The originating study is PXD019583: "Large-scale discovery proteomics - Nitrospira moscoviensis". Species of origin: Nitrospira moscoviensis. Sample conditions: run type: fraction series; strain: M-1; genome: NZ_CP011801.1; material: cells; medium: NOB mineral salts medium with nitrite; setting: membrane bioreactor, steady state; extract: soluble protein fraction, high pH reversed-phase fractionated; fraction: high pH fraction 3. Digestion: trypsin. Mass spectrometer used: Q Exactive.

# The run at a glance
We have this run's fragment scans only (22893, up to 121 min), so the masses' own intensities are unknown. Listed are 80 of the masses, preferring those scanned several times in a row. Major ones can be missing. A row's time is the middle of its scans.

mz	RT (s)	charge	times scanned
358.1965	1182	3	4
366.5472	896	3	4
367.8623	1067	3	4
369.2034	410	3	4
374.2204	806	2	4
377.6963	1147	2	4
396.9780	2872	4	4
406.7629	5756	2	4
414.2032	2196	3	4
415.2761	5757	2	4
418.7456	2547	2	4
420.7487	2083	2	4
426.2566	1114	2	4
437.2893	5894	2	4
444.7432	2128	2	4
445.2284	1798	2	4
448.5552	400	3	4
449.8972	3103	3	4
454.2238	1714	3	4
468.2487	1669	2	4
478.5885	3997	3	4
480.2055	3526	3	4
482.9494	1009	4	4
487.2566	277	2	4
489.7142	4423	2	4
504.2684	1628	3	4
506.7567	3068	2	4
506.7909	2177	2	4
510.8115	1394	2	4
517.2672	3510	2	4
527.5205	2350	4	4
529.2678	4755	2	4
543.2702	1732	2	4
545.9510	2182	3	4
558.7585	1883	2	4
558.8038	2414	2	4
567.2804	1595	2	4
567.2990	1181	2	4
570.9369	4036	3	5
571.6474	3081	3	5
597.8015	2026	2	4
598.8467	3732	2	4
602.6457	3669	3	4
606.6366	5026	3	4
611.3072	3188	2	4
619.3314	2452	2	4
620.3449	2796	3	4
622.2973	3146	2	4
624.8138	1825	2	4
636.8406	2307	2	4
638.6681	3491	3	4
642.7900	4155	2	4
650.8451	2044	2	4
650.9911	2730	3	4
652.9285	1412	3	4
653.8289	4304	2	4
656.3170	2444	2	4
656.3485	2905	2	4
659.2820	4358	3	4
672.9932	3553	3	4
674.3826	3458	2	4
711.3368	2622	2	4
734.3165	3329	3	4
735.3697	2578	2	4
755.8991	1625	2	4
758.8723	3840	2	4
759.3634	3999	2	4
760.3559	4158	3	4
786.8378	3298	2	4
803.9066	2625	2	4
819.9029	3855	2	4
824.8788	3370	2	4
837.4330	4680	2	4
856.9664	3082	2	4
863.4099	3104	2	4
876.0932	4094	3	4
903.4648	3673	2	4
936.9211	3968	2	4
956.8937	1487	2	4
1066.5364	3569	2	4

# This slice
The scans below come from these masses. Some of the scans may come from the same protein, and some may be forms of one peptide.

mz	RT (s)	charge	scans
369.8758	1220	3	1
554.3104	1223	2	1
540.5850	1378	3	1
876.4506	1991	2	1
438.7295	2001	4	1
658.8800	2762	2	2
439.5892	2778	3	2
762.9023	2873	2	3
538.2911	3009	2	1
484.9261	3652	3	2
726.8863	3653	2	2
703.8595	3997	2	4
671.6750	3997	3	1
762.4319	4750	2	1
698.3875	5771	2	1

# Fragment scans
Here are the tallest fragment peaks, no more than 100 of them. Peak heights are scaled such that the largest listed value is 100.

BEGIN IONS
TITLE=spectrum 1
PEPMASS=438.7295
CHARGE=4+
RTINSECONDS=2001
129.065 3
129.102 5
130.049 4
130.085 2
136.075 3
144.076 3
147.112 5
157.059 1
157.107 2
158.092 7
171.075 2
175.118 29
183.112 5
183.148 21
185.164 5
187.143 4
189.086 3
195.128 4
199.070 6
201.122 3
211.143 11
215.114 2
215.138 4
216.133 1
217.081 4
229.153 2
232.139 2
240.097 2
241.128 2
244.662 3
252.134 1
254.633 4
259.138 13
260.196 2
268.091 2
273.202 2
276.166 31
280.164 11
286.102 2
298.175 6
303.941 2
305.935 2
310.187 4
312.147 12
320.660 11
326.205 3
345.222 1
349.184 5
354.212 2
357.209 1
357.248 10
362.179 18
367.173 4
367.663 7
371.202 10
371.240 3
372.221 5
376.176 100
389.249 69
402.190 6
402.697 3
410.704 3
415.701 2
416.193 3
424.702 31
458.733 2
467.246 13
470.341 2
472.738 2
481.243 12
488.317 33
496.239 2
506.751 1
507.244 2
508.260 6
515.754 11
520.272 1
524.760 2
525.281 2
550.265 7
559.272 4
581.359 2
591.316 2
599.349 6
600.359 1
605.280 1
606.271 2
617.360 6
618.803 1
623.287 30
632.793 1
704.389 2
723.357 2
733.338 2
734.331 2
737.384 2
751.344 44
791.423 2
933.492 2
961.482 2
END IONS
Hits:
  RVDHDQPLSSEVLTR (prob. 99%)
From: Putative Deoxyhypusine synthase (NITMOv2_4302, A0A0K2GII3)
Marked peaks: b6^2+ at 376.18, y3 at 389.25, b6 at 751.34, y4 at 488.32, b7^2+ at 424.70, y2 at 276.17, b5 at 623.29, y1 at 175.12, PL-CO internal at 183.15, y2-NH3 at 259.14, b8^2+ at 481.24, b5^2+ at 312.15, b9-H2O^2+ at 515.75, PLS-H2O internal at 280.16, PL internal at 211.14, b3 at 371.20, y1-NH3 at 158.09, b6-NH3^2+ at 367.66, y5 at 617.36, y5-H2O at 599.35, SE-H2O internal at 199.07, b4 at 508.26, PLS internal at 298.18, y3-NH3 at 372.22, LS-H2O internal at 183.11, b6-H2O^2+ at 367.17, LT internal at 215.14, SE internal at 217.08, b10-H2O^2+ at 559.27, LT-CO internal at 187.14, y3^2+ at 195.13, b4^2+ at 254.63, y3-H2O at 371.24, LS internal at 201.12, SE-CO internal at 189.09, y4^2+ at 244.66, b7-NH3^2+ at 416.19, y7 at 791.42, b9^2+ at 524.76, y6 at 704.39, b6-H2O at 733.34, b8 at 961.48, y1-H2O at 157.11, b7-H2O^2+ at 415.70, b11^2+ at 632.79, b5-H2O at 605.28

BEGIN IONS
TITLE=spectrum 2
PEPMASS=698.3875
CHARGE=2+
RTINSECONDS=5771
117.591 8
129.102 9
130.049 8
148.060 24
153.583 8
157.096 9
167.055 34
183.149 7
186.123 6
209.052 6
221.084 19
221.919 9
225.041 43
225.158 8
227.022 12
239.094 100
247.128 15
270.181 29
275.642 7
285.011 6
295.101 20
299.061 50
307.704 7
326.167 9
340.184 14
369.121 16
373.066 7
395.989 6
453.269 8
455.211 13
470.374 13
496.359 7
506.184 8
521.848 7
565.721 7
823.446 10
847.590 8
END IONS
Hits:
  GVLVDPIELNVVE (prob. 90%)
From: NIL domain-containing protein (NITMOv2_2401, A0A0K2GCX8)
Marked peaks: b3 at 270.18, y1 at 148.06, y2 at 247.13, b8 at 823.45, b2 at 157.10, a2 at 129.10, y1-H2O at 130.05

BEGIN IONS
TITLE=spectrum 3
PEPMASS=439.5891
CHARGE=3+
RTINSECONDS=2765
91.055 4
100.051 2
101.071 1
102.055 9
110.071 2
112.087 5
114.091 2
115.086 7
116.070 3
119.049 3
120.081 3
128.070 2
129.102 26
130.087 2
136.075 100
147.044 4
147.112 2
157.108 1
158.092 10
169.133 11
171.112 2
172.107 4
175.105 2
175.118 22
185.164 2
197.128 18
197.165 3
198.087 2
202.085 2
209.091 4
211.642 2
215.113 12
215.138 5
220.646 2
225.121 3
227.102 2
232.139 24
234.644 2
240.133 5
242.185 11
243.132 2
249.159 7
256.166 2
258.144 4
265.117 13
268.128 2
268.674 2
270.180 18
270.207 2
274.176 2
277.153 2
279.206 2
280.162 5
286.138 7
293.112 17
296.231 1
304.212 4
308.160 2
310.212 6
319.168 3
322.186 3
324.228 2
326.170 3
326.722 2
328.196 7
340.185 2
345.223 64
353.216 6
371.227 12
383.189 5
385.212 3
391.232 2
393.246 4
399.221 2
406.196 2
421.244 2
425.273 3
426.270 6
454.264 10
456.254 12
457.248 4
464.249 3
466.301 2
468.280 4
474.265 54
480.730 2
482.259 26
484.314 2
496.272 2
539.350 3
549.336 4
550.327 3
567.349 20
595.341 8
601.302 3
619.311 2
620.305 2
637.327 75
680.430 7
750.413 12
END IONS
Hits:
  IKEPVIYEIGR (prob. 99%)
From: NIL domain-containing protein (NITMOv2_2401, A0A0K2GCX8)
Marked peaks: imm. Y at 136.08, y5 at 637.33, y3 at 345.22, y4 at 474.27, y2 at 232.14, y1 at 175.12, b5 at 567.35, PV internal at 197.13, YE internal at 293.11, YE-CO internal at 265.12, y2-NH3 at 215.11, y6 at 750.41, b3 at 371.23, y4-H2O at 456.25, PV-CO internal at 169.13, b2 at 242.19, y1-NH3 at 158.09, KEPV internal at 454.26, imm. E at 102.06, y3-NH3 at 328.20, IY-CO internal at 249.16, b6 at 680.43, b3-H2O at 353.22, PVI internal at 310.21, imm. R-NH3 at 112.09, EI-CO internal at 215.14, KE-H2O internal at 240.13, EP-H2O internal at 209.09, b5-H2O at 549.34, KE internal at 258.14, b4 at 468.28, y5^2+ at 319.17, a5 at 539.35, EPV internal at 326.17, EI-H2O internal at 225.12, IY internal at 277.15, IYE internal at 406.20, IG internal at 171.11, EP internal at 227.10, y5-NH3 at 620.31, y5-H2O at 619.31, b4^2+ at 234.64, EPV-H2O internal at 308.16, EI internal at 243.13, y1-H2O at 157.11

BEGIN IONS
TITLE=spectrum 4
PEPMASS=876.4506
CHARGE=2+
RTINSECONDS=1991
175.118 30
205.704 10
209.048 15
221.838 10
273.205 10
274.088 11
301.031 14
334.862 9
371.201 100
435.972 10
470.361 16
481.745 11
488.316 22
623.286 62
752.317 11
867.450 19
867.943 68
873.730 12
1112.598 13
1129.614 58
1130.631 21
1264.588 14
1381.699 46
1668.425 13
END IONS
Same neutral mass as scan 1, at another charge and at about the same time. The peaks in common include that scan's b3, b5, y1 and y4.
Hits:
  RVDHDQPLSSEVLTR (prob. 90%)
From: Putative Deoxyhypusine synthase (NITMOv2_4302, A0A0K2GII3)
Marked peaks: b3 at 371.20, precursor-NH3^2+ at 867.94, b5 at 623.29, y10 at 1129.61, y12 at 1381.70, y1 at 175.12, y4 at 488.32, precursor-H2O^2+ at 867.45, b11 at 1264.59, y10-NH3 at 1112.60

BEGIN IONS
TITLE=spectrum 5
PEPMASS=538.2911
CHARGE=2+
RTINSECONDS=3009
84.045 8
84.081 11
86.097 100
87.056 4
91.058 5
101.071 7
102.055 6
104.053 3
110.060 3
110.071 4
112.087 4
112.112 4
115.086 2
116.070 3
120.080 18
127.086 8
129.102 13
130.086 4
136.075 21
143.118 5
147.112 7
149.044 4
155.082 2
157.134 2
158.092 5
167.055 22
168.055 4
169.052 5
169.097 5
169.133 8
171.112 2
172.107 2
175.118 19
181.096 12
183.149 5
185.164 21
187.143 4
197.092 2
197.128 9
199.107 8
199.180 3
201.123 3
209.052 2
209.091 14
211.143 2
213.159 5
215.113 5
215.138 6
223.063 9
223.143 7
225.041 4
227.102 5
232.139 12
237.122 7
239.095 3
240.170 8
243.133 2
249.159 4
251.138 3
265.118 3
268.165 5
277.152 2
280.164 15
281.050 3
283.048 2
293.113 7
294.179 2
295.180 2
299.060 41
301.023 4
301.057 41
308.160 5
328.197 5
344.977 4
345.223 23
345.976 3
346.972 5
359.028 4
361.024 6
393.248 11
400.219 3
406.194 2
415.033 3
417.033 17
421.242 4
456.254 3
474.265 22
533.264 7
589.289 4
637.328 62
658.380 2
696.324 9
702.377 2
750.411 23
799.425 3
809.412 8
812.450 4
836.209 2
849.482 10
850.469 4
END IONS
Against scan 3, the neutral mass is about 241.18 Da lighter. The peaks in common include scan 3's y1, y2, y3, y4, y5 and y6. Moved by the same mass: that scan's b4 to 227.10 (b2 here).
Hits:
  EPVIYEIGR (prob. 99%)
From: NIL domain-containing protein (NITMOv2_2401, A0A0K2GCX8)
Marked peaks: imm. L/I at 86.10, y5 at 637.33, y6 at 750.41, y3 at 345.22, y4 at 474.27, imm. Y at 136.08, VI-CO internal at 185.16, y1 at 175.12, b2-H2O at 209.09, y2 at 232.14, y7 at 849.48, PV internal at 197.13, a2 at 199.11, imm. E-H2O at 84.05, PV-CO internal at 169.13, YE internal at 293.11, EI-CO internal at 215.14, a1 at 102.06, y2-NH3 at 215.11, y3-NH3 at 328.20, b2 at 227.10, y1-NH3 at 158.09, IG-CO internal at 143.12, VI internal at 213.16, b3-H2O at 308.16, b4-H2O at 421.24, IY-CO internal at 249.16, imm. R-NH3 at 112.09, y4-H2O at 456.25, YE-CO internal at 265.12, EI internal at 243.13, IYE internal at 406.19, IY internal at 277.15, IG internal at 171.11

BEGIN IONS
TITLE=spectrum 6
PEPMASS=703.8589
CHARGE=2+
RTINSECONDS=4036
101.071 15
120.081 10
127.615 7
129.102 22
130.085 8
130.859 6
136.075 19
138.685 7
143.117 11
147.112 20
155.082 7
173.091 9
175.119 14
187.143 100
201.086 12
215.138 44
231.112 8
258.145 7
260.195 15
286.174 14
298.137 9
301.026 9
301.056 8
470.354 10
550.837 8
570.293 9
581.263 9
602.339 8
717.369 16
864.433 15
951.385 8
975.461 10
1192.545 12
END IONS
Hits:
  TLAEQFDGDGILK (prob. 99%)
From: Putative Deoxyhypusine synthase (NITMOv2_4302, A0A0K2GII3)
Marked peaks: a2 at 187.14, b2 at 215.14, y1-H2O at 129.10, y1 at 147.11, y7 at 717.37, y2 at 260.20, imm. Q at 101.07, y8 at 864.43, b3 at 286.17, AE internal at 201.09, imm. F at 120.08, y9-NH3 at 975.46, AE-CO internal at 173.09, y6 at 602.34, y1-NH3 at 130.09

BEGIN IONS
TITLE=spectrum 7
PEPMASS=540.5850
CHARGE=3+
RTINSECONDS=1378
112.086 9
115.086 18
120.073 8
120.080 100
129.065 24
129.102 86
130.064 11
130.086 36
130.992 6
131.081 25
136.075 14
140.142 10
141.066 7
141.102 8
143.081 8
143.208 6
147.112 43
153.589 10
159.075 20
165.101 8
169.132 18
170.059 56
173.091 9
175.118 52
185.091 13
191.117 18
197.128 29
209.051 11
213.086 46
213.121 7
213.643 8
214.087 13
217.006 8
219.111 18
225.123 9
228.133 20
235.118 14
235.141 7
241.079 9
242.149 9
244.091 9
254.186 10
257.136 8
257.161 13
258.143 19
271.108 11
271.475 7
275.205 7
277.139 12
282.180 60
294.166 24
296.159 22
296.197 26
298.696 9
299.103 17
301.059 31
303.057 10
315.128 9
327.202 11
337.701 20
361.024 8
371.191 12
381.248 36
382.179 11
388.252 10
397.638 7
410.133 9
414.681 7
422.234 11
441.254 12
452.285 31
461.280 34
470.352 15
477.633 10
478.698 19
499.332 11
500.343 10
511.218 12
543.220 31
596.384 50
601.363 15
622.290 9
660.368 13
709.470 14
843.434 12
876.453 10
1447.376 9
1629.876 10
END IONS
Hits:
  HRPSM[Oxidation]SDEELFQK (prob. 90%)
From: Putative Deoxyhypusine synthase (NITMOv2_4302, A0A0K2GII3)
Marked peaks: imm. F at 120.08, y1-H2O at 129.10, y1 at 147.11, y1-NH3 at 130.09, b9^2+ at 543.22, b2 at 294.17, b8^2+ at 478.70, y2-NH3 at 258.14, y2-H2O at 257.16, b2-NH3 at 277.14, y3 at 422.23, imm. R-NH3 at 112.09

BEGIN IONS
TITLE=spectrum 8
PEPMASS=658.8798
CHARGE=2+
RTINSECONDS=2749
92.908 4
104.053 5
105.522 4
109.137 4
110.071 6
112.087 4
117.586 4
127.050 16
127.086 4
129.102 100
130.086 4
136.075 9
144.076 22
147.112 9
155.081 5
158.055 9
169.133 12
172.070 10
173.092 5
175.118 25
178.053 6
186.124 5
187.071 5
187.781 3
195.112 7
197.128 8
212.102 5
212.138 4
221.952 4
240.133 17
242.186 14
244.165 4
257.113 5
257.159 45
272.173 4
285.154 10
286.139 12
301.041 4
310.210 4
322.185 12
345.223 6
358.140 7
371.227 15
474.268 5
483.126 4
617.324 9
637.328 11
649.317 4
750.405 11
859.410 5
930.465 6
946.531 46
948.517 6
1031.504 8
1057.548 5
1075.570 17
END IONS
The same neutral mass as scan 3, at another charge and at about the same time. Shared peaks include that scan's b2, b3, y1, y3, y4, y5 and y6.
Hits:
  IKEPVIYEIGR (prob. 99%)
From: NIL domain-containing protein (NITMOv2_2401, A0A0K2GCX8)
Marked peaks: y8 at 946.53, y1 at 175.12, y9 at 1075.57, b3 at 371.23, b2 at 242.19, y6 at 750.41, y5 at 637.33, imm. Y at 136.08, y3 at 345.22, y4 at 474.27, PVI internal at 310.21, imm. R-NH3 at 112.09

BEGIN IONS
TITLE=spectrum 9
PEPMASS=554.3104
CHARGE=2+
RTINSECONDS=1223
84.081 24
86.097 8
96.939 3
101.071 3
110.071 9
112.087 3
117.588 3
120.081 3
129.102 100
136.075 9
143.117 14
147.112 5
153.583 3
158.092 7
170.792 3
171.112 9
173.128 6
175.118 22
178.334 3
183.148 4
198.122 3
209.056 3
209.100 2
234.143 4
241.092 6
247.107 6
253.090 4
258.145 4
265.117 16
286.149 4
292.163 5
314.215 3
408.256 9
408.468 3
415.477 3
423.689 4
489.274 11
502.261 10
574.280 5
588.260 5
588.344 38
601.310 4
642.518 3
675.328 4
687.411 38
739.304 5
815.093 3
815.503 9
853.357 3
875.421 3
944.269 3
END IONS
Hits:
  EYKVVTNVR (prob. 99%)
From: NIL domain-containing protein (NITMOv2_2401, A0A0K2GCX8)
Marked peaks: y5 at 588.34, y6 at 687.41, imm. K-NH3 at 84.08, y1 at 175.12, a2 at 265.12, y4 at 489.27, b4-H2O at 502.26, y7^2+ at 408.26, y7 at 815.50, imm. Y at 136.08, y1-NH3 at 158.09, imm. R-NH3 at 112.09

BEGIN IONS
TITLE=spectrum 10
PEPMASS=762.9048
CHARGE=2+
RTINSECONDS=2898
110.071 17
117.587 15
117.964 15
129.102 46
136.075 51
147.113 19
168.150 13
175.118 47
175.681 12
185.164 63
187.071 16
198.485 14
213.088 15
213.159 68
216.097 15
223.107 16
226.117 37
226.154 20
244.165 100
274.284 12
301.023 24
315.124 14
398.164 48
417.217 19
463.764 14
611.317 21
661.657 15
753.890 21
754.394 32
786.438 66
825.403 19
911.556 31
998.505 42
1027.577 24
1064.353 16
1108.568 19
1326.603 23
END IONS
Hits: unknown

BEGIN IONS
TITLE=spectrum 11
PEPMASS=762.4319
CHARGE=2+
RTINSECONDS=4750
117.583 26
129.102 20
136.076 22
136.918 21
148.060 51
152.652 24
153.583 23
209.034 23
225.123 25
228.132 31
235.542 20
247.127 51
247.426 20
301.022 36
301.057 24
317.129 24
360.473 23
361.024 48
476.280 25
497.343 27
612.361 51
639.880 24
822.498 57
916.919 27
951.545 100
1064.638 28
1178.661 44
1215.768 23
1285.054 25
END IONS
Against scan 2, this peptide measures about 128.09 Da heavier. The peaks in common include scan 2's y1 and y2. Shifted by that mass: that scan's b8 to 951.55 (b9 here).
Hits:
  KGVLVDPIELNVVE (prob. 99%)
From: NIL domain-containing protein (NITMOv2_2401, A0A0K2GCX8)
Marked peaks: b9 at 951.55, b8 at 822.50, y2 at 247.13, b6 at 612.36, y1 at 148.06, b11 at 1178.66, LN internal at 228.13, b10 at 1064.64, b5 at 497.34, b9^2+ at 476.28

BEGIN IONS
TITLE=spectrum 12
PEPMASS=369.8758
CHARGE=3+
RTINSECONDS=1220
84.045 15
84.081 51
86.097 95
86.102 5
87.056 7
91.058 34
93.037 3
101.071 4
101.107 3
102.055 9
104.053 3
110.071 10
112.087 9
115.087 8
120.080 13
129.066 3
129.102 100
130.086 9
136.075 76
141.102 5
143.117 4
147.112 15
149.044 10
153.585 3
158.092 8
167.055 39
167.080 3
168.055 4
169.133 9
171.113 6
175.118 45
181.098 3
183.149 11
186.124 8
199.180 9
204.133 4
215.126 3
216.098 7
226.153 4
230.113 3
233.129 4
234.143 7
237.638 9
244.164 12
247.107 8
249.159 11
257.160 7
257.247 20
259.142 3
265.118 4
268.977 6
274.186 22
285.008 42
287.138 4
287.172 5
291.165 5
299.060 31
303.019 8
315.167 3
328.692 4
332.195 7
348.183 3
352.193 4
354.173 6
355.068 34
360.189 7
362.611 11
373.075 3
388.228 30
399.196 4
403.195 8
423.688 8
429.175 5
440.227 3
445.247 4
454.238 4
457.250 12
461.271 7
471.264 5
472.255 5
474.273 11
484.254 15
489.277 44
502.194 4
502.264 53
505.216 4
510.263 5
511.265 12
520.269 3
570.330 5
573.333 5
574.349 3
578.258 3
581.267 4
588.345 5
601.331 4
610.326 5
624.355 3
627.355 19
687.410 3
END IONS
Same neutral mass as scan 9, at another charge and at about the same time. Shared peaks include that scan's y1, y4, y5 and y6.
Hits:
  EYKVVTNVR (prob. 99%)
From: NIL domain-containing protein (NITMOv2_2401, A0A0K2GCX8)
Marked peaks: imm. Y at 136.08, b4-H2O at 502.26, imm. K-NH3 at 84.08, y1 at 175.12, y4 at 489.28, y3 at 388.23, y2 at 274.19, imm. E-H2O at 84.05, a1 at 102.06, imm. R-NH3 at 112.09, y1-NH3 at 158.09, b3-H2O at 403.20, y2-NH3 at 257.16, imm. N at 87.06, y5 at 588.35, y5-H2O at 570.33, y4-NH3 at 472.26, y4-H2O at 471.26, a2 at 265.12, b5-H2O at 601.33, b4 at 520.27, y6 at 687.41, VTN internal at 315.17, imm. K at 101.11

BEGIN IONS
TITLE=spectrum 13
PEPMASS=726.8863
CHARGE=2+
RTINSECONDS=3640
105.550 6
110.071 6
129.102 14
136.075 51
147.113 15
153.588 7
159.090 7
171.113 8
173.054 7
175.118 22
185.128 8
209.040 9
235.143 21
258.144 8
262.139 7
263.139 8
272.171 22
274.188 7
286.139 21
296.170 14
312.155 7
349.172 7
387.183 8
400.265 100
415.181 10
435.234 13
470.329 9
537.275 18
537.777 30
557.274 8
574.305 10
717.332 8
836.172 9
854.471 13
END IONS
Hits:
  DGLEALEPLDPRK (prob. 99%)
From: Putative Deoxyhypusine synthase (NITMOv2_4302, A0A0K2GII3)
Marked peaks: y3 at 400.27, b3 at 286.14, y1 at 147.11, y1-H2O at 129.10, y7 at 854.47, b4 at 415.18, a3 at 258.14, b2 at 173.05

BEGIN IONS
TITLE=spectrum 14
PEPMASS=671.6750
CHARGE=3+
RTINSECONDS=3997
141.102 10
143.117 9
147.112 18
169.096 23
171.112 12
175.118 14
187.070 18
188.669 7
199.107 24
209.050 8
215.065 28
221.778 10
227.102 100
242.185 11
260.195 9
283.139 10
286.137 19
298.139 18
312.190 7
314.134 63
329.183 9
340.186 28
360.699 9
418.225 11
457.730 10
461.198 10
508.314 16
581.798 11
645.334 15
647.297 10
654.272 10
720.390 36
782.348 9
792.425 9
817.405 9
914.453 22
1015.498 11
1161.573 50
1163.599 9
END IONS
Hits: no confident match

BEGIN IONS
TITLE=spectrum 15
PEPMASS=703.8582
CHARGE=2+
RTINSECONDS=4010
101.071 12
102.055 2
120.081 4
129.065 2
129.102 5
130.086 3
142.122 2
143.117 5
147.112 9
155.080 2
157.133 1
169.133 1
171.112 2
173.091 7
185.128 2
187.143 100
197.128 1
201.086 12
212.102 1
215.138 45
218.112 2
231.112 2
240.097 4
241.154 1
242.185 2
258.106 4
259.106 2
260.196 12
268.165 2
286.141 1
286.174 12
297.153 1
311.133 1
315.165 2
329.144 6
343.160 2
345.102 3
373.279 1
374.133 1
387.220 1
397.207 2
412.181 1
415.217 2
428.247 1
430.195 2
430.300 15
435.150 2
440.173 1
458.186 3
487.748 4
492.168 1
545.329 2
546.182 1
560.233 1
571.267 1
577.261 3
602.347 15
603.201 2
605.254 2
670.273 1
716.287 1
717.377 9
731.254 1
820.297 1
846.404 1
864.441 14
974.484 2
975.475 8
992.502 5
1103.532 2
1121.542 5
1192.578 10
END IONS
The same precursor as scan 6 and at about the same time. Recurring here: scan 6's b2, b3, y1, y2, y6, y7 and y8.
Hits:
  TLAEQFDGDGILK (prob. 99%)
From: Putative Deoxyhypusine synthase (NITMOv2_4302, A0A0K2GII3)
Marked peaks: a2 at 187.14, b2 at 215.14, y4 at 430.30, y6 at 602.35, y8 at 864.44, imm. Q at 101.07, y2 at 260.20, b3 at 286.17, AE internal at 201.09, y11 at 1192.58, y7 at 717.38, y1 at 147.11, y9-NH3 at 975.48, AE-CO internal at 173.09, AEQ internal at 329.14, y1-H2O at 129.10, GI-CO internal at 143.12, y9 at 992.50, y10 at 1121.54, EQ-H2O internal at 240.10, imm. F at 120.08, y9-H2O^2+ at 487.75, EQ internal at 258.11, DGDG internal at 345.10, y1-NH3 at 130.09, y10-H2O at 1103.53, imm. E at 102.06, LA internal at 185.13, y2-H2O at 242.19, b4 at 415.22, y9-H2O at 974.48, y5 at 545.33, b3-H2O at 268.17, GDGI internal at 343.16, FDGD internal at 435.15, b4-H2O at 397.21, GI internal at 171.11, LA-CO internal at 157.13, b2-H2O at 197.13, y3 at 373.28, a4 at 387.22, AEQ-H2O internal at 311.13, DGI internal at 286.14

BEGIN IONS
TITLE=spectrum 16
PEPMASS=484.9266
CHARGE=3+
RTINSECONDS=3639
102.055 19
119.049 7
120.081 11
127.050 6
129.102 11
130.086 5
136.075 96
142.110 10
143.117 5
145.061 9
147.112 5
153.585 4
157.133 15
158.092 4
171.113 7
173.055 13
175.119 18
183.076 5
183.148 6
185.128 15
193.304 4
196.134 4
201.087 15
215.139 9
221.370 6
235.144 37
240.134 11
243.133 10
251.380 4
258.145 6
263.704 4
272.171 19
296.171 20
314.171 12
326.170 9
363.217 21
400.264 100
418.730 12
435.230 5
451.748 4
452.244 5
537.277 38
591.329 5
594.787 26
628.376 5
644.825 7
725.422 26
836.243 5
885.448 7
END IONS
The same neutral mass as scan 13, in a different charge state and at about the same time. Recurring here: scan 13's b2, y1 and y3.
Hits:
  DGLEALEPLDPRK (prob. 90%)
From: Putative Deoxyhypusine synthase (NITMOv2_4302, A0A0K2GII3)
Marked peaks: y3 at 400.26, y6 at 725.42, y6^2+ at 363.22, imm. E at 102.06, b2 at 173.06, y7-H2O^2+ at 418.73, LEA internal at 314.17, y1-H2O at 129.10, PLD internal at 326.17, a2 at 145.06, b12-H2O^2+ at 644.83, a3 at 258.15, y5 at 628.38, y1-NH3 at 130.09, y1 at 147.11

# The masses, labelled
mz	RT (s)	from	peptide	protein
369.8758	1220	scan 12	EYKVVTNVR	NIL domain-containing protein (A0A0K2GCX8)
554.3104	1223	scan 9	EYKVVTNVR	NIL domain-containing protein (A0A0K2GCX8)
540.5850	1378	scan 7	HRPSM[Oxidation]SDEELFQK	Putative Deoxyhypusine synthase (A0A0K2GII3)
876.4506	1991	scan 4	RVDHDQPLSSEVLTR	Putative Deoxyhypusine synthase (A0A0K2GII3)
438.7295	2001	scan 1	RVDHDQPLSSEVLTR	Putative Deoxyhypusine synthase (A0A0K2GII3)
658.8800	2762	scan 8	IKEPVIYEIGR	NIL domain-containing protein (A0A0K2GCX8)
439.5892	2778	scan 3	IKEPVIYEIGR	NIL domain-containing protein (A0A0K2GCX8)
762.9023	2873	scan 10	unlabelled	-
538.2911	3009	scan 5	EPVIYEIGR	NIL domain-containing protein (A0A0K2GCX8)
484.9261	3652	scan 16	DGLEALEPLDPRK	Putative Deoxyhypusine synthase (A0A0K2GII3)
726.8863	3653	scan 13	DGLEALEPLDPRK	Putative Deoxyhypusine synthase (A0A0K2GII3)
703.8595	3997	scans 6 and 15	TLAEQFDGDGILK	Putative Deoxyhypusine synthase (A0A0K2GII3)
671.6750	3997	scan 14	unlabelled	-
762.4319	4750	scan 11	KGVLVDPIELNVVE	NIL domain-containing protein (A0A0K2GCX8)
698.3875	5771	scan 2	GVLVDPIELNVVE	NIL domain-containing protein (A0A0K2GCX8)

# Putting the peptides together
- Scans 1, 4, 6, 7, 13, 15 and 16: 4 peptides of Putative Deoxyhypusine synthase (NITMOv2_4302, A0A0K2GII3). These scans cover residues 12-24, 114-126, 154-168 and 173-185 of its 368 residues.
- Scans 2, 3, 5, 8, 9, 11 and 12: 5 peptides of NIL domain-containing protein (NITMOv2_2401, A0A0K2GCX8). These scans cover residues 15-34 and 66-79 of its 79 residues.